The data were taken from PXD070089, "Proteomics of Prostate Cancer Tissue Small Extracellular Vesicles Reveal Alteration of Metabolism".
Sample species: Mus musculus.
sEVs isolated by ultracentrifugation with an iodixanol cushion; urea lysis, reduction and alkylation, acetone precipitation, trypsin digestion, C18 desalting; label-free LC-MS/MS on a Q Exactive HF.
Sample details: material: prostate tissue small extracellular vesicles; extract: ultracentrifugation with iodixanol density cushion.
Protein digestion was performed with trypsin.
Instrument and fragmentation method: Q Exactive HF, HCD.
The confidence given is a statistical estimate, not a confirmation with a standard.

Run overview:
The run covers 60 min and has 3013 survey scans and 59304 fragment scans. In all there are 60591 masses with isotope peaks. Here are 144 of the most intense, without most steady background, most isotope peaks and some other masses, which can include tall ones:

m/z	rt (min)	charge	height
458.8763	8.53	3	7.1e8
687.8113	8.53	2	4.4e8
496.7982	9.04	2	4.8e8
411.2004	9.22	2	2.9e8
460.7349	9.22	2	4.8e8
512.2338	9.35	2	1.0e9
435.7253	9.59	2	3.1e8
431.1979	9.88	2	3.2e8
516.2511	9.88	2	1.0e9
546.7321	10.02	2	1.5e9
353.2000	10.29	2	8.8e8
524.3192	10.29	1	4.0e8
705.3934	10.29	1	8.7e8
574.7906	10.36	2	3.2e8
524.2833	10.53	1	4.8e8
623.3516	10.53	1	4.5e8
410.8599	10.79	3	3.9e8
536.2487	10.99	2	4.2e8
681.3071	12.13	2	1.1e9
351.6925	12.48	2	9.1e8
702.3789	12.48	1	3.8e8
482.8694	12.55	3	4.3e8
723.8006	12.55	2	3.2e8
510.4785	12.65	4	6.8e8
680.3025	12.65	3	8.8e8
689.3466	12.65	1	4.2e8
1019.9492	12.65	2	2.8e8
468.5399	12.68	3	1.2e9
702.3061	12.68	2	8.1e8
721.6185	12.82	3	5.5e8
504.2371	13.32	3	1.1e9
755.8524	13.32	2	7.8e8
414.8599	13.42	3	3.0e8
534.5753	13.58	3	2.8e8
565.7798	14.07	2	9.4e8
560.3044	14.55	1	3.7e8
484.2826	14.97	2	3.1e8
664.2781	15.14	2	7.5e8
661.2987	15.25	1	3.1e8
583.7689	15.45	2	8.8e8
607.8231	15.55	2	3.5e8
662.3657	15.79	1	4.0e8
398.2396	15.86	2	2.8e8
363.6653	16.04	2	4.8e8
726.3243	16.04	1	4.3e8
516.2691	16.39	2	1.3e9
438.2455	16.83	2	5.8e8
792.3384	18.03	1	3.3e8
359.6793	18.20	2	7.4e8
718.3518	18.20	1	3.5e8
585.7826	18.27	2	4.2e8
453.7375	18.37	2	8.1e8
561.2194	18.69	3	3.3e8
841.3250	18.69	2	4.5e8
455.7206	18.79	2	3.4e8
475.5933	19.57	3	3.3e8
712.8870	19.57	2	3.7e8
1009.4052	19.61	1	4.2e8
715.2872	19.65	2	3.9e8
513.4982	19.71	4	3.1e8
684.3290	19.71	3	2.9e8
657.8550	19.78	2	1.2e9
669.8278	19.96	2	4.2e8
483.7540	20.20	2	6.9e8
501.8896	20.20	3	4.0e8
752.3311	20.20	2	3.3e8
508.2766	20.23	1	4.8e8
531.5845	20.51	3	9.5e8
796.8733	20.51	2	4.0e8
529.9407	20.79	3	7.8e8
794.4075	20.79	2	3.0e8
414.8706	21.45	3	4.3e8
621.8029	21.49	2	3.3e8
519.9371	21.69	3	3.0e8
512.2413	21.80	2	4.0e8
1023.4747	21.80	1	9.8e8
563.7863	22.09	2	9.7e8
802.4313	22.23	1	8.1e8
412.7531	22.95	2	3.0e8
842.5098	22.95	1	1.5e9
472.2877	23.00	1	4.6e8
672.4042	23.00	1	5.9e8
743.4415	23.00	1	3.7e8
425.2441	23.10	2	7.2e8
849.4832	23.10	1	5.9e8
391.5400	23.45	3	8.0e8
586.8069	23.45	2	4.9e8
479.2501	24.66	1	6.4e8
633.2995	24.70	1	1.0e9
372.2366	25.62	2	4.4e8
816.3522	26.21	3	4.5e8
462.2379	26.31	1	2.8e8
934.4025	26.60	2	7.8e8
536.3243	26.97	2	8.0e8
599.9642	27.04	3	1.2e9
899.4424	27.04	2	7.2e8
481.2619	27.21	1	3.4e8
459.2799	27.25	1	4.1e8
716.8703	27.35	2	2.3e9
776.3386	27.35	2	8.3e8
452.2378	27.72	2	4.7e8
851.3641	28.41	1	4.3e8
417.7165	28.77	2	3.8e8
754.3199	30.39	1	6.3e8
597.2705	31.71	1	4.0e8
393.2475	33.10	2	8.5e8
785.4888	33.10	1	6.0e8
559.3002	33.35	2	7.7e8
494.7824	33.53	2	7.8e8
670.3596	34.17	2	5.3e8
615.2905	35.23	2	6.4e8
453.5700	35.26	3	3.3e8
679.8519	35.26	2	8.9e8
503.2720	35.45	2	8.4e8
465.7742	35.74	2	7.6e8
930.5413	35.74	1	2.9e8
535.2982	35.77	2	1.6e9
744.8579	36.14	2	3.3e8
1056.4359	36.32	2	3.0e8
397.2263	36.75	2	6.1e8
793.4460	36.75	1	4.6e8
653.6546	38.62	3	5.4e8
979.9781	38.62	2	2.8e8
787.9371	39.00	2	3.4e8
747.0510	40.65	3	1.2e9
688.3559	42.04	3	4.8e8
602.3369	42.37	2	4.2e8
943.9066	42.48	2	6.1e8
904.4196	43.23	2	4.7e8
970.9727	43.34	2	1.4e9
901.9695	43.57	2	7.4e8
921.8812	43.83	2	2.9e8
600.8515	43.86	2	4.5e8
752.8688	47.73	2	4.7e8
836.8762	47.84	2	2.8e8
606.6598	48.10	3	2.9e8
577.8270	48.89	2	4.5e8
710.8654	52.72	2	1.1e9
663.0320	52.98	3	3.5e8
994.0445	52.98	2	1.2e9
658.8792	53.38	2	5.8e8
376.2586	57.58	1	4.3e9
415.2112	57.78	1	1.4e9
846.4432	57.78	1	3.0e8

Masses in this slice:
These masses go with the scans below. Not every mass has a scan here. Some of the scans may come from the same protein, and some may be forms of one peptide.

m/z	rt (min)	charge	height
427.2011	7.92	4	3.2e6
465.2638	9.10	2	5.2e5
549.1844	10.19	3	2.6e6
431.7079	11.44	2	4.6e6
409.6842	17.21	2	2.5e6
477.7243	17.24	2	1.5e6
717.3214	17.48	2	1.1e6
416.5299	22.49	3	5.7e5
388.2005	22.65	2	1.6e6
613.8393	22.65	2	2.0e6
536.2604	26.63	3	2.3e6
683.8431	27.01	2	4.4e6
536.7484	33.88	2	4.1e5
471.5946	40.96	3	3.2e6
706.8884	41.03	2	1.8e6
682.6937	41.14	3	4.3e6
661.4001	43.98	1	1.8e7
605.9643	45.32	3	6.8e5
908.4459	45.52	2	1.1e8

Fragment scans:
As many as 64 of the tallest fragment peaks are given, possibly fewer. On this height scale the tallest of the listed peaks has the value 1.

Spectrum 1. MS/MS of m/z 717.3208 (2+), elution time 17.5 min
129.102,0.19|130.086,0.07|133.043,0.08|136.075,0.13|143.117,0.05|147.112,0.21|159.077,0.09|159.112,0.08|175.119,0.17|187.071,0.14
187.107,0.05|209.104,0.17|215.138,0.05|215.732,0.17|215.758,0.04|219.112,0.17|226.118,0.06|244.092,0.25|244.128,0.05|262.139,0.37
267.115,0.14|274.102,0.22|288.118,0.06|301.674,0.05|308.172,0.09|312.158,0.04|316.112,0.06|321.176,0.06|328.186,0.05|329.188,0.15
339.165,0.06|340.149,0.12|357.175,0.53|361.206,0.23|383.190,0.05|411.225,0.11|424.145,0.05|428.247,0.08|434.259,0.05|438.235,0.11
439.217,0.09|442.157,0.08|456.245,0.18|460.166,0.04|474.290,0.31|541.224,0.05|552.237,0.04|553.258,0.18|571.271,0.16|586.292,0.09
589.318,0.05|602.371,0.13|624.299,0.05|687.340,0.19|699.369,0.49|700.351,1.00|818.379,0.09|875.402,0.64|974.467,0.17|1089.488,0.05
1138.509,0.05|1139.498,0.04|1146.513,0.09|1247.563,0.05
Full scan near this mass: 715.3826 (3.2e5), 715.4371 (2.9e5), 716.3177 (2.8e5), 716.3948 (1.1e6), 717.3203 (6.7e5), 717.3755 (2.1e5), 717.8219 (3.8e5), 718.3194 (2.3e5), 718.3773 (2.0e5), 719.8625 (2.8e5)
Explained peaks: y1+ +R = 175.119, y6+ = 586.292, y7+ +T = 687.340, y8+ +M = 818.379, y9+ +G = 875.402, y10+ +V = 974.467, y11+ +D = 1089.488, y12+ +G = 1146.513, y13+ +T = 1247.563, b2+ +GE = 187.071, b3+ +T = 288.118, b5+ +GD = 460.166, b5-H2O+ = 442.157, b6-H2O+ = 541.224, a2+ = 159.077, TGD internal = 274.102
Peptide matches:
  GETGDVGMTGAEGPR (prob. 0.99)
Protein: Adiponectin (Adipoq, Q60994)

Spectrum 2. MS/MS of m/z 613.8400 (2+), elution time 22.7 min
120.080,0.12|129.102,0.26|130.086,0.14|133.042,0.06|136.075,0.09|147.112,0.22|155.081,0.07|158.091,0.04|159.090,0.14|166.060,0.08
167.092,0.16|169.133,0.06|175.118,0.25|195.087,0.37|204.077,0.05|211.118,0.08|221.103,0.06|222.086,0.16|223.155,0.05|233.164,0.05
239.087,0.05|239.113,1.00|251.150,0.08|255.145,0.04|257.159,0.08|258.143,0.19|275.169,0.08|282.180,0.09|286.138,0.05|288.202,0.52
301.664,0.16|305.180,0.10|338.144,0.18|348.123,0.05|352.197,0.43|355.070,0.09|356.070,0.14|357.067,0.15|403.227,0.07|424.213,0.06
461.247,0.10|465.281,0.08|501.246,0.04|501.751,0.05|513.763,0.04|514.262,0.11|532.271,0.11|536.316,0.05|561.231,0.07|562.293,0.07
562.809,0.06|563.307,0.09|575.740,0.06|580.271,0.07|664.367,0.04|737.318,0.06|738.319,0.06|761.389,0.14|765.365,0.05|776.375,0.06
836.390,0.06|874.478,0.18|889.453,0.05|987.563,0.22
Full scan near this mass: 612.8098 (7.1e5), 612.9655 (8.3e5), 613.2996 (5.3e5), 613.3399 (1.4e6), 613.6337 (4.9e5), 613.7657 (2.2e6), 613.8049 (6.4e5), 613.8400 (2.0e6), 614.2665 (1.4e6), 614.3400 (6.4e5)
Explained peaks: y1+ +K = 147.112, y2+ +Q = 275.169, y3+ +W = 461.247, y4+ +T = 562.293, y6+ +AQ = 761.389, y7+ +L = 874.478, y8+ +L = 987.563, y9++ +H = 562.809, b2+ +TH = 239.113, b3+ +L = 352.197, b4+ +L = 465.281, b5+ +A = 536.316, b6+ +Q = 664.367, y1-H2O+ = 129.102, y1-NH3+ = 130.086, y2-H2O+ = 257.159, y2-NH3+ = 258.143, b2-H2O+ = 221.103, a2+ = 211.118, HL-CO internal = 223.155, HL internal = 251.150, imm(W) = 159.090, y9++ M+1 = 563.307
Peptide matches:
  THLLAQTWQK picked at isotope +1 (prob. 0.99)
Protein: Deoxyribonuclease-2-beta (Dnase2b, Q9QY48)

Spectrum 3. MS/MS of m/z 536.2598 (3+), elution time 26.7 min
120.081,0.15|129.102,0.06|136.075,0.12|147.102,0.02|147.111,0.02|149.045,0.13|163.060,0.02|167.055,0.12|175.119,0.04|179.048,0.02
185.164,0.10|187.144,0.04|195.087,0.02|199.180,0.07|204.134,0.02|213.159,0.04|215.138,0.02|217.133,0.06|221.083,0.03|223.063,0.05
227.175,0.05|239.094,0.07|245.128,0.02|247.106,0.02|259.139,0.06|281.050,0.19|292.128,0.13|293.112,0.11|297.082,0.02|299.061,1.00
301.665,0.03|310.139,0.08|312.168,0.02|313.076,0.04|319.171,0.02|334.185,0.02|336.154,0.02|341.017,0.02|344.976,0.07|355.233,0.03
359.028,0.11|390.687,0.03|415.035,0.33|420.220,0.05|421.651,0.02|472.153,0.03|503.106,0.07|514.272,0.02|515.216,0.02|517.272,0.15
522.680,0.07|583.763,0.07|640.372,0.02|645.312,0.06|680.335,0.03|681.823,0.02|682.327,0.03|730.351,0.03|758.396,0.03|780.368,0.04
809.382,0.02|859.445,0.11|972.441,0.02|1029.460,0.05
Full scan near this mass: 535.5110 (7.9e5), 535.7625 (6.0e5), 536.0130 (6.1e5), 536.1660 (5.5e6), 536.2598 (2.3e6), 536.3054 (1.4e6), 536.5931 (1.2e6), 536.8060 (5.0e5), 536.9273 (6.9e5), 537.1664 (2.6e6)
Explained peaks: y1+ +R = 175.119, y3+ +SG = 319.171, y4+ +T = 420.220, y5+ +P = 517.272, y5++ = 259.139, y6+ +Y = 680.335, y7+ +E = 809.382, y8+ +Y = 972.441, y9+ +G = 1029.460, y10++ +H = 583.763, y12++ +PV = 681.823, y13++ +P = 730.351, b2+ +FP = 245.128, a2+ = 217.133, PVH internal = 334.185, imm(F) = 120.081, imm(Y) = 136.075, y12++ M+1 = 682.327
Peptide matches:
  FPPVHGYEYPTSGR (prob. 0.99)
Protein: Deoxyribonuclease-2-beta (Dnase2b, Q9QY48)

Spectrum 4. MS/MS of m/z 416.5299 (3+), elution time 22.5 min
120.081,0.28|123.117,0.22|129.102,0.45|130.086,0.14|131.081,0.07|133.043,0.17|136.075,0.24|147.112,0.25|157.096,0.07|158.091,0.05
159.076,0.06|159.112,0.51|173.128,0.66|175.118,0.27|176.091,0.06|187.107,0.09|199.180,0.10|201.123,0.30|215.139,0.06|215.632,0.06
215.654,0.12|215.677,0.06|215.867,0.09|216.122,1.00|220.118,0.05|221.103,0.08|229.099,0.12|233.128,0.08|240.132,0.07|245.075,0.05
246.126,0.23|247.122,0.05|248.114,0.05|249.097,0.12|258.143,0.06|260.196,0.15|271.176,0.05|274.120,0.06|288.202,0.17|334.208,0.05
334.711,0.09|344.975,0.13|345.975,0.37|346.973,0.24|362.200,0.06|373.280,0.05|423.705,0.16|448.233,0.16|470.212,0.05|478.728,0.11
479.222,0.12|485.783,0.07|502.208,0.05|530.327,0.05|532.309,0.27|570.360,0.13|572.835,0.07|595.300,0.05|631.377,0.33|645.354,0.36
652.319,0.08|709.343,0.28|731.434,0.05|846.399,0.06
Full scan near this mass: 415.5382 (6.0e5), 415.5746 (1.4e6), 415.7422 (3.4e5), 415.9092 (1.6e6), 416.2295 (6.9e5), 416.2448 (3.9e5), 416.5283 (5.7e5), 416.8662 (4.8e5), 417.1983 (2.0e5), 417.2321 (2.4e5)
Explained peaks: y1+ +R = 175.118, y2+ +L = 288.202, y3+ +C(cam) = 448.233, y4+ +F = 595.300, y5+ +G = 652.319, y6+ +G = 709.343, y7+ +H = 846.399, y7++ = 423.705, b2+ +C(cam)L = 274.120, y1-NH3+ = 158.091, y2-NH3+ = 271.176, y8-NH3++ = 479.222, a1+ = 133.043, a2+ = 246.126, imm(F) = 120.081
Peptide matches:
  C(cam)LQHGGFC(cam)LR (prob. 0.99)
Protein: Beta-defensin 1 (Defb1, P56386)

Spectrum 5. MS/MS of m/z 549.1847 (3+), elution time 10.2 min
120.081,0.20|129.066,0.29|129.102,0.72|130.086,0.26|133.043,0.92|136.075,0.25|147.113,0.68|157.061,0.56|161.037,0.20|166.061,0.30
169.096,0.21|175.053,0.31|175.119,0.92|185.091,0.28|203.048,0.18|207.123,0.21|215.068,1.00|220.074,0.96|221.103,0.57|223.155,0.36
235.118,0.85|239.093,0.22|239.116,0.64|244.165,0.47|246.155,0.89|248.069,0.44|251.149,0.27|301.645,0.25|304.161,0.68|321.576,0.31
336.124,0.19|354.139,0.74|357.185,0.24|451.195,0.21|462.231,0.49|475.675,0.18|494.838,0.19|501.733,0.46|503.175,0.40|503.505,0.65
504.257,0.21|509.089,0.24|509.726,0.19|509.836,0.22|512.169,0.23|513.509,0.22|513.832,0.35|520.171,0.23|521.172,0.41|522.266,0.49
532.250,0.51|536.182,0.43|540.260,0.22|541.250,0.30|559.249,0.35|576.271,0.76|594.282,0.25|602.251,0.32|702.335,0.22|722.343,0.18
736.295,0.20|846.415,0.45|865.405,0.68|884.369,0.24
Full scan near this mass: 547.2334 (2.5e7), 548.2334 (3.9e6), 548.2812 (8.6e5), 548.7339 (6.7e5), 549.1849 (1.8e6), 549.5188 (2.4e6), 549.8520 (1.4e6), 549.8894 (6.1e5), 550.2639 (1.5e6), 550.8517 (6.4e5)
Explained peaks: -
Peptide matches: no confident match

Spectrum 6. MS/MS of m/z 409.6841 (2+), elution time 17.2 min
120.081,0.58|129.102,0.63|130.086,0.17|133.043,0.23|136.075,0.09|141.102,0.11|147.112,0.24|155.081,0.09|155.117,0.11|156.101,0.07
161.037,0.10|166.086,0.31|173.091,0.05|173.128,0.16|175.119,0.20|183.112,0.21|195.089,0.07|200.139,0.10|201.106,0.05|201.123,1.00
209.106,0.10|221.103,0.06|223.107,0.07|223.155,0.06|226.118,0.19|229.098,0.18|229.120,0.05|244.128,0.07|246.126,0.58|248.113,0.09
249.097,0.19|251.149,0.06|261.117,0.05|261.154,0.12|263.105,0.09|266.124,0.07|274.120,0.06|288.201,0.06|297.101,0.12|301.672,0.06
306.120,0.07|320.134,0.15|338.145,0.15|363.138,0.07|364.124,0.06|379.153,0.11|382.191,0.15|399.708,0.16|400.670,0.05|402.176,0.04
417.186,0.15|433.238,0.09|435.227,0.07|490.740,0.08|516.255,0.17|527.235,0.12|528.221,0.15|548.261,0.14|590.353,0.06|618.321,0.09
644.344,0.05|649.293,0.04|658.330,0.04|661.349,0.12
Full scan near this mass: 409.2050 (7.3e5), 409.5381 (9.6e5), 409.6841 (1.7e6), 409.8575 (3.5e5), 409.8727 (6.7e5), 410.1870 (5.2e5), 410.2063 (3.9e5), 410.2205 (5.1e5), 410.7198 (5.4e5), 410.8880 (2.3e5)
Compared with scan 4, the neutral mass is about 429.21 Da lighter. The peaks in common include scan 4's b2+. Moved by the same mass: scan 4's y4+ to 166.086 (y1+ here), y5+ to 223.107 (y2+ here), y7+ to 417.186 (y4+ here).
Explained peaks: y1+ +F = 166.086, y2+ +G = 223.107, y4+ +HG = 417.186, y6+ +LQ = 658.330, b2+ +C(cam)L = 274.120, b3+ +Q = 402.176, y5-NH3+ = 528.221, b4-H2O++ = 261.117, a1+ = 133.043, a2+ = 246.126, imm(F) = 120.081
Peptide matches:
  C(cam)LQHGGF (prob. 0.65)
Protein: Beta-defensin 1 (Defb1, P56386), if the peptide is right

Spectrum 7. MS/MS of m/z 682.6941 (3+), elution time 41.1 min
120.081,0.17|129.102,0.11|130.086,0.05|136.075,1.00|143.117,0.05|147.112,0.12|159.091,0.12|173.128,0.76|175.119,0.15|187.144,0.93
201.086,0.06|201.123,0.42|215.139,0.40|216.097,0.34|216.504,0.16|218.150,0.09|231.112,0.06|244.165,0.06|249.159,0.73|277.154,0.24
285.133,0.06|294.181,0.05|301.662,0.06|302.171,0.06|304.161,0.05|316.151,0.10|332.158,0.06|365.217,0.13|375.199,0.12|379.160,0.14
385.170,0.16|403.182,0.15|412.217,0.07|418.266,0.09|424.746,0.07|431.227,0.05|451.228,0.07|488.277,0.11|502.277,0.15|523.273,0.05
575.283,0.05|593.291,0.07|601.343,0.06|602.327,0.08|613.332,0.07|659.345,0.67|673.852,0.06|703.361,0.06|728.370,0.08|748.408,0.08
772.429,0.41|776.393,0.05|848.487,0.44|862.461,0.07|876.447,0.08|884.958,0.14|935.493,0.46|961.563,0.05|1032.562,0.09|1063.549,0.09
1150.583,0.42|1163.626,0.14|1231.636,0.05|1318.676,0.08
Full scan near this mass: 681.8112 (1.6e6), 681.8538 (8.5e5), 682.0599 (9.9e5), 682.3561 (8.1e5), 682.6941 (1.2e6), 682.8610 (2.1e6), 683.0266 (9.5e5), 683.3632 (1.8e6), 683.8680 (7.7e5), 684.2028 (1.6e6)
Explained peaks: y1+ +K = 147.112, y2+ +A = 218.150, y3+ +F = 365.217, y4+ +H = 502.277, y5+ +V = 601.343, y6+ +F = 748.408, y7+ +N = 862.461, y8++ +L = 488.277, y9+ +G = 1032.562, y12+ +SAQ = 1318.676, y13++ +H = 728.370, y16++ +AEL = 884.958, b2+ +YL = 277.154, y1-H2O+ = 129.102, y1-NH3+ = 130.086, y2-NH3+ = 201.123, y16-NH3++ = 876.447, a2+ = 249.159, LNF internal = 375.199, AELH internal = 451.228, imm(F) = 120.081, imm(Y) = 136.075
Peptide matches:
  YLAELHSAQGLNFVHFAK picked at isotope +1 (prob. 0.99)
Protein: Deoxyribonuclease-2-beta (Dnase2b, Q9QY48)

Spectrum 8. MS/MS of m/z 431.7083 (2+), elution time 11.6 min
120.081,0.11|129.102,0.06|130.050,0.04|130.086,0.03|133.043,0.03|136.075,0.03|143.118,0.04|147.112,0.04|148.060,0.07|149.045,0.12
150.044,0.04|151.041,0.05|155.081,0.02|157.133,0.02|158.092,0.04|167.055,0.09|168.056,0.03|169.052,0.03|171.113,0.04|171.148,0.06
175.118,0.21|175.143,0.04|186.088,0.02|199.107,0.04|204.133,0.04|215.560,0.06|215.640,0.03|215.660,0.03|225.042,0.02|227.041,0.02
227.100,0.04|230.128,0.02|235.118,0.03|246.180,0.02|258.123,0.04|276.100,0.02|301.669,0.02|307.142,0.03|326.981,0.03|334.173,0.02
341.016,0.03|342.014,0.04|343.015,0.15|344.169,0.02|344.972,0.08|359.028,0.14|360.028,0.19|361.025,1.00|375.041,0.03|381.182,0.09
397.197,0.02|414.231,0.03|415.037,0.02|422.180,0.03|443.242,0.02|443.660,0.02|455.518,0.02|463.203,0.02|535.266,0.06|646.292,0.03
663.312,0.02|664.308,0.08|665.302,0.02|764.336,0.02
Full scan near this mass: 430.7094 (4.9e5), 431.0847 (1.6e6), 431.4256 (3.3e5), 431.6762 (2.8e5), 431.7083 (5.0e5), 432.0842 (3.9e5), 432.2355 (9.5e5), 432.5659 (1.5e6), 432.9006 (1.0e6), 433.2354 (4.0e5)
Explained peaks: y1+ +R = 175.118, y3+ +SC(cam) = 422.180, y4+ +I = 535.266, y5+ +E = 664.308, y6++ +P = 381.182, b2+ +TP = 199.107, y1-NH3+ = 158.092, y5-H2O+ = 646.292, a2+ = 171.113, imm(C(cam)) = 133.043
Peptide matches:
  TPEISC(cam)R (prob. 0.98)
Protein: Deoxyribonuclease-2-beta (Dnase2b, Q9QY48)

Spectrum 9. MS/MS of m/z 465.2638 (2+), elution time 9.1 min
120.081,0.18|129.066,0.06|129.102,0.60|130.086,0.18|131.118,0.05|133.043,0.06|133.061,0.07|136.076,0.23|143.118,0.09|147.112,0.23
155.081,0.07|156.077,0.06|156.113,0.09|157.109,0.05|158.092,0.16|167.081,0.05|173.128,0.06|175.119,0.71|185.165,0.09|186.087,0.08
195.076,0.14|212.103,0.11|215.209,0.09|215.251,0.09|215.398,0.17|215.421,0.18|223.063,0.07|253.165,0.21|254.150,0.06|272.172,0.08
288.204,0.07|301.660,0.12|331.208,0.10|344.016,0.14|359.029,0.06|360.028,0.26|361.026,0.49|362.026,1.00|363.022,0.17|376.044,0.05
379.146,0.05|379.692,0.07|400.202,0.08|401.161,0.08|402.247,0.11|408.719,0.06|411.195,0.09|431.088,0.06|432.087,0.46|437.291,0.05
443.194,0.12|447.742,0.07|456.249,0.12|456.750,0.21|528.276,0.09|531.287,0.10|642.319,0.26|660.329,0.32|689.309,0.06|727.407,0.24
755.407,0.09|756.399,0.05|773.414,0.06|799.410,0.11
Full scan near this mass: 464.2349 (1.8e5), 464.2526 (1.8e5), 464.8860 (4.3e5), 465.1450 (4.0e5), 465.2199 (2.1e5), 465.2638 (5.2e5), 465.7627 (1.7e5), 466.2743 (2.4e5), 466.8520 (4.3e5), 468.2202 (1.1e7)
Explained peaks: y1+ +R = 175.119, y2+ +I = 288.204, y3+ +N = 402.247, y4+ +E = 531.287, y5+ +E = 660.329, y6++ +R = 408.719, b4+ = 528.276, b5+ +N = 642.319, b6+ +I = 755.407, y1-H2O+ = 157.109, y1-NH3+ = 158.092, y6-NH3+ = 799.410, y6-NH3++ = 400.202, b2-NH3+ = 253.165, a6+ = 727.407, precursor-NH3++ = 456.750
Peptide matches:
  LREENIR (prob. 0.90)

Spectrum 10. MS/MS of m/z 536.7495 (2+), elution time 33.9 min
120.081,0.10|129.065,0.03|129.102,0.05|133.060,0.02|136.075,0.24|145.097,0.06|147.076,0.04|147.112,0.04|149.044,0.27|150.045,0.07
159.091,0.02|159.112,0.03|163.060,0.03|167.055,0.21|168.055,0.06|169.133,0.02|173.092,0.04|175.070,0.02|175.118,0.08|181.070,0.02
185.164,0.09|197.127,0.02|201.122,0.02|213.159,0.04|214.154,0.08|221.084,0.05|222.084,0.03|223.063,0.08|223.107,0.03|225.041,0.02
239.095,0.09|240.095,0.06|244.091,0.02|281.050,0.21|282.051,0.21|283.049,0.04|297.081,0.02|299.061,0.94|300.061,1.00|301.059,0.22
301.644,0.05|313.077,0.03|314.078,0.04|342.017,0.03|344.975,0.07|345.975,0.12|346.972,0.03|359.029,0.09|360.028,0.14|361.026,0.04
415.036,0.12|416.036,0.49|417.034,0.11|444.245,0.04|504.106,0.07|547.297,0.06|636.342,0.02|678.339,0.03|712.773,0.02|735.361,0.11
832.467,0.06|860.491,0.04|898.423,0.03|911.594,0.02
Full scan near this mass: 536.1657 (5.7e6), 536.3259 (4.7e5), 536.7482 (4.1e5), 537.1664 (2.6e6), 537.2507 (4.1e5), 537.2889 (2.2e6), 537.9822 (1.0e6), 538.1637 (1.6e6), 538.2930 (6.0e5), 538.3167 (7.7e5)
Explained peaks: y1+ +R = 175.118, y4+ +SWV = 547.297, y5+ +M = 678.339, y6+ +G = 735.361, y7+ +Y = 898.423, b2+ +SS = 175.070, a2+ = 147.076, imm(Y) = 136.075, imm(W) = 159.091
Peptide matches:
  SSYGMSWVR (prob. 0.75)
Protein: ScFv B8E5 protein (scFv B8E5, Q6KB05), if the peptide is right

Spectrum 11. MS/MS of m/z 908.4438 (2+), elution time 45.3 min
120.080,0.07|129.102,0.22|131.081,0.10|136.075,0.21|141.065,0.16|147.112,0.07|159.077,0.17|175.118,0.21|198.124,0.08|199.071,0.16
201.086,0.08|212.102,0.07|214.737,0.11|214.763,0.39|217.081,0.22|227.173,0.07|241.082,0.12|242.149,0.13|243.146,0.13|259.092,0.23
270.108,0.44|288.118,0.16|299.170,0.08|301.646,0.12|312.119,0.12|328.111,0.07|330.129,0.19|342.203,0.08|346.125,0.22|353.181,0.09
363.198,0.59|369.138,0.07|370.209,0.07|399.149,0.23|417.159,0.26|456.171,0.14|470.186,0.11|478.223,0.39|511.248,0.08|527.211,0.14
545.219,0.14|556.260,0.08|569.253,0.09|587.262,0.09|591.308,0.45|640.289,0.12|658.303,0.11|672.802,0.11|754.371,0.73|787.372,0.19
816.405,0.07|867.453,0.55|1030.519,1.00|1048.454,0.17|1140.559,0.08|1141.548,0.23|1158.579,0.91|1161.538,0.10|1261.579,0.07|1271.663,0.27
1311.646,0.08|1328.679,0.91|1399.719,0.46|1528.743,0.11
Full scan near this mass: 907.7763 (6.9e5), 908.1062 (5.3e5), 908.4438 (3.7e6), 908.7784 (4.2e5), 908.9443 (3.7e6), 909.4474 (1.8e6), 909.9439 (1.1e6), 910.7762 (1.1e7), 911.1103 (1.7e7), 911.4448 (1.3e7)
Explained peaks: y1+ +R = 175.118, y3+ +ST = 363.198, y4+ +D = 478.223, y5+ +L = 591.308, y6+ +Y = 754.371, y7+ +L = 867.453, y8+ +Y = 1030.519, y9+ +Q = 1158.579, y10+ +L = 1271.663, y11+ +G = 1328.679, y12+ +A = 1399.719, b2+ +AS = 159.077, b3+ +E = 288.118, b4+ +E = 417.159, b6+ +AG = 545.219, b7+ +L = 658.303, y9-H2O+ = 1140.559, y9-NH3+ = 1141.548, y11-NH3+ = 1311.646, b2-H2O+ = 141.065, b3-H2O+ = 270.108, b4-H2O+ = 399.149, b5-H2O+ = 470.186, b6-H2O+ = 527.211, b7-H2O+ = 640.289, a2+ = 131.081, SE-H2O internal = 199.071, EA internal = 201.086, SE internal = 217.081, EE-H2O internal = 241.082, LQ internal = 242.149, EE internal = 259.092, GLQ internal = 299.170, EEA-H2O internal = 312.119, SEE-H2O internal = 328.111, EEA internal = 330.129, SEE internal = 346.125, AGLQ internal = 370.209, imm(Y) = 136.075
Peptide matches:
  ASEEAGLQYLYLDSTR (prob. 0.99)
Protein: Deoxyribonuclease-2-beta (Dnase2b, Q9QY48)

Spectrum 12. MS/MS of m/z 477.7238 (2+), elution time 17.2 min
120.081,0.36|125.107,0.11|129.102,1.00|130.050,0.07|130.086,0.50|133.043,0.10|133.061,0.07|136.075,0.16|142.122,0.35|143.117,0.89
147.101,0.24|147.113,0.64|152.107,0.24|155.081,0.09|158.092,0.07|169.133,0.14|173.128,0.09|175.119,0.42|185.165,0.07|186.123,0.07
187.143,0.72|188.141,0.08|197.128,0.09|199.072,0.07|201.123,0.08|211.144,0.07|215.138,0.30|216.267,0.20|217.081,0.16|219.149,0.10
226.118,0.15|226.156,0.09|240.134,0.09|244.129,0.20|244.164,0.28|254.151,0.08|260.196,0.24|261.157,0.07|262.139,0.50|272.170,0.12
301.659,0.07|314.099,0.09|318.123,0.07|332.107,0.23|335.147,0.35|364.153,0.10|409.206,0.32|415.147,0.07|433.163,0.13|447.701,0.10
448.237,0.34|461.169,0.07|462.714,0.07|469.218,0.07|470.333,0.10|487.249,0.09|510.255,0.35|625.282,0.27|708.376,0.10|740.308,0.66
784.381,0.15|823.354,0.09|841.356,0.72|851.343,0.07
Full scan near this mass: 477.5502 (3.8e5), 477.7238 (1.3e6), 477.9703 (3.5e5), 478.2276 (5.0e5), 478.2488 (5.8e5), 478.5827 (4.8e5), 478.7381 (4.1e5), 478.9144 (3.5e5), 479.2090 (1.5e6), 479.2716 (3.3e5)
Explained peaks: y1+ +K = 147.113, y2+ +D = 262.139, y3+ +F = 409.206, y4+ +T = 510.255, y5+ +D = 625.282, y6+ +D = 740.308, y7+ +T = 841.356, b2+ +LT = 215.138, y1-H2O+ = 129.102, y1-NH3+ = 130.086, y2-H2O+ = 244.129, b2-H2O+ = 197.128, a2+ = 187.143, TD-H2O internal = 199.072, TD internal = 217.081, TDD-H2O internal = 314.099, TDD internal = 332.107, imm(F) = 120.081
Peptide matches:
  LTDDTFDK (prob. 0.99)
Protein: Protein disulfide-isomerase A6 (Pdia6, Q922R8)

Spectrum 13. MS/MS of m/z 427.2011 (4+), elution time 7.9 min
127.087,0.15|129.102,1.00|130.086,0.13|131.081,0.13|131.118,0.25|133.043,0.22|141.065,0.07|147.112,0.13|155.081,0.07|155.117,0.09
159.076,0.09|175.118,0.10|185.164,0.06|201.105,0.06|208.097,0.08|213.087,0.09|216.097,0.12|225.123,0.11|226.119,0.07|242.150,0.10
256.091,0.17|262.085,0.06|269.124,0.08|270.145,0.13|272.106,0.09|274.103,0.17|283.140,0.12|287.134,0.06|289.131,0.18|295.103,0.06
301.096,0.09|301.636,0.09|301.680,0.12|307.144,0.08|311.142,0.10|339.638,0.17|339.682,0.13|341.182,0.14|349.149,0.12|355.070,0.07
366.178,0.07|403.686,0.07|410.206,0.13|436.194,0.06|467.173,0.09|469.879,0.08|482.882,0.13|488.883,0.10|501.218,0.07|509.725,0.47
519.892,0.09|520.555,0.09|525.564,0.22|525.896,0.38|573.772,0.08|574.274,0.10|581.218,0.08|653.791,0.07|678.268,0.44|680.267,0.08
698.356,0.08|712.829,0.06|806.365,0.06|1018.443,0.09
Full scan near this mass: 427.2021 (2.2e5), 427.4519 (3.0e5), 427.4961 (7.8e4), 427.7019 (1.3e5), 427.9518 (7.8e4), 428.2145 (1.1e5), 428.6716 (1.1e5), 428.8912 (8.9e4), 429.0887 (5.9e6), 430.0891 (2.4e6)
Explained peaks: y1+ +K = 147.112, y2+ +C(cam) = 307.144, y3+ +C(cam) = 467.173, y4+ +N = 581.218, y5+ +P = 678.268, y5++ = 339.638, y6+ +K = 806.365, y6++ = 403.686, y8+ +PD = 1018.443, y8++ = 509.725, y9++ +K = 573.772, y10++ +C(cam) = 653.791, y10+++ = 436.194, y11+++ +T = 469.879, y12+++ +G = 488.883, b2+ +LQ = 242.150, y1-H2O+ = 129.102, y1-NH3+ = 130.086, y2-H2O+ = 289.131, y8-NH3++ = 501.218, b2-NH3+ = 225.123, QGT-H2O internal = 269.124, QGT internal = 287.134, KPD internal = 341.182, imm(C(cam)) = 133.043, y9++ M+1 = 574.274
Peptide matches:
  LQGTC(cam)KPDKPNC(cam)C(cam)K (prob. 0.99)
Protein: Beta-defensin 1 (Defb1, P56386)

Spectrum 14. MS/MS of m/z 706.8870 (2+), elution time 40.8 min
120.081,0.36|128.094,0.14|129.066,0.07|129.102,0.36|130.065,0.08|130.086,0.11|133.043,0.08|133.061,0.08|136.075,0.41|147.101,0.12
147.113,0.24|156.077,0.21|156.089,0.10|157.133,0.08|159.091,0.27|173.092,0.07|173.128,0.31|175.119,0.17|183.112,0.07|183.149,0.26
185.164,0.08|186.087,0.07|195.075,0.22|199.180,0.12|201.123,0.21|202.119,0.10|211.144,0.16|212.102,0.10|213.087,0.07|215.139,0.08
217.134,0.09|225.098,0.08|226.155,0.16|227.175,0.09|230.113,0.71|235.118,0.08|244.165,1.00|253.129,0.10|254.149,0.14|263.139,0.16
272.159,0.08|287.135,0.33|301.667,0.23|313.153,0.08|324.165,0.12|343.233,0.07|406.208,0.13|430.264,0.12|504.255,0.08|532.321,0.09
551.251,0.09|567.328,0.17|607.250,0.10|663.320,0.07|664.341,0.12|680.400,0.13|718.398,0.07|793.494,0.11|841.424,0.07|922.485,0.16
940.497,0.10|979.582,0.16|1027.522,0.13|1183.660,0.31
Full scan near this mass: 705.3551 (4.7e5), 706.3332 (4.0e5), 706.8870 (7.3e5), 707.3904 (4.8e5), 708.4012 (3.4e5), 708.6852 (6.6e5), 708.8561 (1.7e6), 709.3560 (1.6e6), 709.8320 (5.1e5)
Explained peaks: y1+ +K = 147.113, y2+ +P = 244.165, y3+ +V = 343.233, y4+ +S = 430.264, y5+ +H = 567.328, y6+ +I = 680.400, y7+ +L = 793.494, y8+ +W = 979.582, y10+ +GF = 1183.660, b2+ +TQ = 230.113, b3+ +G = 287.135, y1-H2O+ = 129.102, y1-NH3+ = 130.086, y2-H2O+ = 226.155, b2-H2O+ = 212.102, b2-NH3+ = 213.087, a2+ = 202.119, QG internal = 186.087, LI-CO internal = 199.180, HS internal = 225.098, LI internal = 227.175, HSV internal = 324.165, imm(F) = 120.081, imm(W) = 159.091
Peptide matches:
  TQGFWLIHSVPK (prob. 0.99)
Protein: Deoxyribonuclease-2-beta (Dnase2b, Q9QY48)

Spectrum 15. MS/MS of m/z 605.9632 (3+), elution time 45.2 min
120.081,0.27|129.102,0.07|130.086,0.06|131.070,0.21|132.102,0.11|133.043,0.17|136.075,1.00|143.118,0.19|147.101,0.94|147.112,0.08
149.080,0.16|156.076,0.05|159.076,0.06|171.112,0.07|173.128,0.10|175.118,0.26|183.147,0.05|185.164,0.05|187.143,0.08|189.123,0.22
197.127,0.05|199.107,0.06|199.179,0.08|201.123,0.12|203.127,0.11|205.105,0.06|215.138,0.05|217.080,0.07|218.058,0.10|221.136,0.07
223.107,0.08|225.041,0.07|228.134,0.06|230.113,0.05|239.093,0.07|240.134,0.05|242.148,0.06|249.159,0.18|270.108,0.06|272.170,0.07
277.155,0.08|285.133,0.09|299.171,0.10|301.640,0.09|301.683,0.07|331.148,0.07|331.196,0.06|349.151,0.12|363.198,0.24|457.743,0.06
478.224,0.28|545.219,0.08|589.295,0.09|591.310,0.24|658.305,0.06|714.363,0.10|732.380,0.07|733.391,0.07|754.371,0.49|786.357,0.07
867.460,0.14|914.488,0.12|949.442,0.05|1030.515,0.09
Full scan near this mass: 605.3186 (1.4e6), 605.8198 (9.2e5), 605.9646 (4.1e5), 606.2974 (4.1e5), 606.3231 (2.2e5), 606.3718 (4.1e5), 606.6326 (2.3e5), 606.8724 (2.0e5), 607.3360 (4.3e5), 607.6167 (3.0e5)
The same neutral mass as scan 11, in a different charge state and at about the same time. The peaks in common include that scan's b7+, y1+, y3+, y4+, y5+, y6+, y7+ and y8+.
Explained peaks: y1+ +R = 175.118, y3+ +ST = 363.198, y4+ +D = 478.224, y5+ +L = 591.310, y6+ +Y = 754.371, y7+ +L = 867.460, y8+ +Y = 1030.515, b2+ +AS = 159.076, b6+ = 545.219, b7+ +L = 658.305, b8+ +Q = 786.357, b3-H2O+ = 270.108, AGL internal = 242.148, GLQ internal = 299.171, imm(Y) = 136.075
Peptide matches:
  ASEEAGLQYLYLDSTR (prob. 0.99)
Protein: Deoxyribonuclease-2-beta (Dnase2b, Q9QY48)

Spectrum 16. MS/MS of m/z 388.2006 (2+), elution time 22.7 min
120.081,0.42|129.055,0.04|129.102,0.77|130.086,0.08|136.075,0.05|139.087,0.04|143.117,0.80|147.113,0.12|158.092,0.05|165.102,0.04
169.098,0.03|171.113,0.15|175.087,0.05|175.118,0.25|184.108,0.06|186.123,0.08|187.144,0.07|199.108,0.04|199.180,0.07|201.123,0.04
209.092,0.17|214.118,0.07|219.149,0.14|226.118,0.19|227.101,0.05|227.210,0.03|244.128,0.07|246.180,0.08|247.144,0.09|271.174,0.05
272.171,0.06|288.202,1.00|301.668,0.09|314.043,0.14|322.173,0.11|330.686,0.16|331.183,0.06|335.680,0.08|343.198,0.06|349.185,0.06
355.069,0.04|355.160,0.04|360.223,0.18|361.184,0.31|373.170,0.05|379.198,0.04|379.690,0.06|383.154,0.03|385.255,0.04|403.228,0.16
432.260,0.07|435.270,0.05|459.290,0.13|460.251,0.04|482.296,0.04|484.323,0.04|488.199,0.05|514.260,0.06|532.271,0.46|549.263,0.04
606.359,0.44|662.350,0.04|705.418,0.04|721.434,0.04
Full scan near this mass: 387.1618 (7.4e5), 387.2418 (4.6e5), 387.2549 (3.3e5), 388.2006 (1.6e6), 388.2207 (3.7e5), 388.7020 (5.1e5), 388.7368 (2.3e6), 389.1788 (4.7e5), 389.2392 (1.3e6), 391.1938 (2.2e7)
Explained peaks: y1+ +R = 175.118, y2+ +L = 288.202, y3+ +D = 403.228, y4+ +E = 532.271, b3+ +SGV = 244.128, b4+ +E = 373.170, b5+ +D = 488.199, y1-NH3+ = 158.092, y2-NH3+ = 271.174, y4-H2O+ = 514.260, y6-H2O++ = 335.680, b3-H2O+ = 226.118, b4-H2O+ = 355.160, precursor-H2O++ = 379.198, precursor-NH3++ = 379.690
Peptide matches:
  SGVEDLR (prob. 0.85)
Protein: EH domain-binding protein 1 (Ehbp1, Q69ZW3)

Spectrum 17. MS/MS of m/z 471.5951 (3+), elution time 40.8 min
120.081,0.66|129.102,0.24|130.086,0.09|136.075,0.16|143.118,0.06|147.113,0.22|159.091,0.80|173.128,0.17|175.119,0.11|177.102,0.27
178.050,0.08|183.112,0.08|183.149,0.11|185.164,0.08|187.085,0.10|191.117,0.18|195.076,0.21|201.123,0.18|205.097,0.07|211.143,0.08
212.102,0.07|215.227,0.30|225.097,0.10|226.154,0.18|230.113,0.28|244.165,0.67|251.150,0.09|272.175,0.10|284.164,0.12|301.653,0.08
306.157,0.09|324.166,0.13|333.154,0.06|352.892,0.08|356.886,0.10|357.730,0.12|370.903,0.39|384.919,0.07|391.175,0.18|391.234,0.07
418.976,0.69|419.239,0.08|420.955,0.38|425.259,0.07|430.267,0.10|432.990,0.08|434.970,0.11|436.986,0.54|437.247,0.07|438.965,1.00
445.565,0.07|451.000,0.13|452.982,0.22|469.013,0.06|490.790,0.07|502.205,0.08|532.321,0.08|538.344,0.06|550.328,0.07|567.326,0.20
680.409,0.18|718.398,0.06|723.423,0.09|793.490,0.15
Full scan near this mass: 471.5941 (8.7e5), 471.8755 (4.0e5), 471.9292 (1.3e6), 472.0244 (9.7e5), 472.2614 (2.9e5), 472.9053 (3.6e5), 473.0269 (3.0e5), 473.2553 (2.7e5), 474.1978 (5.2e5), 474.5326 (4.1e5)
The same neutral mass as scan 14, in a different charge state and at about the same time. The peaks in common include that scan's b2+, y1+, y2+, y4+, y5+, y6+ and y7+.
Explained peaks: y1+ +K = 147.113, y2+ +P = 244.165, y4+ +SV = 430.267, y5+ +H = 567.326, y5++ = 284.164, y6+ +I = 680.409, y7+ +L = 793.490, b2+ +TQ = 230.113, y1-H2O+ = 129.102, y1-NH3+ = 130.086, y2-H2O+ = 226.154, b2-H2O+ = 212.102, HSV-H2O internal = 306.157, HSV internal = 324.166, QGF internal = 333.154, GFW internal = 391.175, imm(F) = 120.081, imm(W) = 159.091
Peptide matches:
  TQGFWLIHSVPK (prob. 0.99)
Protein: Deoxyribonuclease-2-beta (Dnase2b, Q9QY48)

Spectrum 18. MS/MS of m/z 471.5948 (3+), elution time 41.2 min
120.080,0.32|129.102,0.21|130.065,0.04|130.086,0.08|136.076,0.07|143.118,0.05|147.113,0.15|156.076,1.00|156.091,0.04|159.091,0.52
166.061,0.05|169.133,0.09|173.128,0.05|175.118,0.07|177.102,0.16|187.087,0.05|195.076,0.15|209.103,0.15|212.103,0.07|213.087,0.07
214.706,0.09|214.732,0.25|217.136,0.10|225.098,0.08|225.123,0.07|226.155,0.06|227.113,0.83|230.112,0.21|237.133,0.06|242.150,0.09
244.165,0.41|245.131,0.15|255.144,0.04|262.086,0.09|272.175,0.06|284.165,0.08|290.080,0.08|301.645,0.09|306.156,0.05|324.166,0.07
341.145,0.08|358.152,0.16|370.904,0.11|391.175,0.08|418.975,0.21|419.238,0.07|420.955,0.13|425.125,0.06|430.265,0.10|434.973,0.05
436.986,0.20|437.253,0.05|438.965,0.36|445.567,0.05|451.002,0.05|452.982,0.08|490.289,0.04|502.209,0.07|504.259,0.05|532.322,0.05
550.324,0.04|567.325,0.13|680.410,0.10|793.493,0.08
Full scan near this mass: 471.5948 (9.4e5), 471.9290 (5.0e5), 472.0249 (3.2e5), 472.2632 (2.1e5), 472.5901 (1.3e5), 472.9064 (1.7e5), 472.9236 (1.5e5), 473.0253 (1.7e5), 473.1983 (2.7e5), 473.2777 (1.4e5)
Same precursor as scan 17 and at about the same time. Shared peaks include scan 17's b2+, y1+, y2+, y4+, y5+, y5++, y6+ and y7+.
Explained peaks: y1+ +K = 147.113, y2+ +P = 244.165, y4+ +SV = 430.265, y5+ +H = 567.325, y5++ = 284.165, y6+ +I = 680.410, y7+ +L = 793.493, y8++ +W = 490.289, b2+ +TQ = 230.112, y1-H2O+ = 129.102, y1-NH3+ = 130.086, y2-H2O+ = 226.155, b2-H2O+ = 212.103, b2-NH3+ = 213.087, HSV-H2O internal = 306.156, HSV internal = 324.166, GFW internal = 391.175, IHSV internal = 437.253, GFWL internal = 504.259, imm(F) = 120.080, imm(W) = 159.091
Peptide matches:
  TQGFWLIHSVPK (prob. 0.99)
Protein: Deoxyribonuclease-2-beta (Dnase2b, Q9QY48)

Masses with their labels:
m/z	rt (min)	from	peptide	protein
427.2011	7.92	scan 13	LQGTC(cam)KPDKPNC(cam)C(cam)K	Defb1
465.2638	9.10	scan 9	LREENIR	-
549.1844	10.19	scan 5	no label	-
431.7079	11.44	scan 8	TPEISC(cam)R	Dnase2b
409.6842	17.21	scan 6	C(cam)LQHGGF (uncertain)	Defb1, if the peptide is right
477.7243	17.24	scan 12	LTDDTFDK	Pdia6
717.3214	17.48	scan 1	GETGDVGMTGAEGPR	Adipoq
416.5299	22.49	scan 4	C(cam)LQHGGFC(cam)LR	Defb1
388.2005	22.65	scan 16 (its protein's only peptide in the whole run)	SGVEDLR	Ehbp1 (rests on one peptide)
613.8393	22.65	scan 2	THLLAQTWQK picked at isotope +1	Dnase2b
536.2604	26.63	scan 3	FPPVHGYEYPTSGR	Dnase2b
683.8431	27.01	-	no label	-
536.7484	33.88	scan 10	SSYGMSWVR (uncertain)	scFv B8E5, if the peptide is right
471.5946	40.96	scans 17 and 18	TQGFWLIHSVPK	Dnase2b
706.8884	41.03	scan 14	TQGFWLIHSVPK	Dnase2b
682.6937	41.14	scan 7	YLAELHSAQGLNFVHFAK picked at isotope +1	Dnase2b
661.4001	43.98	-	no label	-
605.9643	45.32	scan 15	ASEEAGLQYLYLDSTR	Dnase2b
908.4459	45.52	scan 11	ASEEAGLQYLYLDSTR	Dnase2b

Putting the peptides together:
- Scans 2, 3, 7, 8, 11, 14, 15, 17 and 18: 6 peptides of Deoxyribonuclease-2-beta (Dnase2b, Q9QY48). These scans cover residues 23-29, 51-66, 131-156, 218-235 and 254-263 of its 354 residues.
- Scans 4 and 13: 2 peptides of Beta-defensin 1 (Defb1, P56386). These scans cover residues 37-46 and 55-68 of its 69 residues. Scan 6 may belong here too.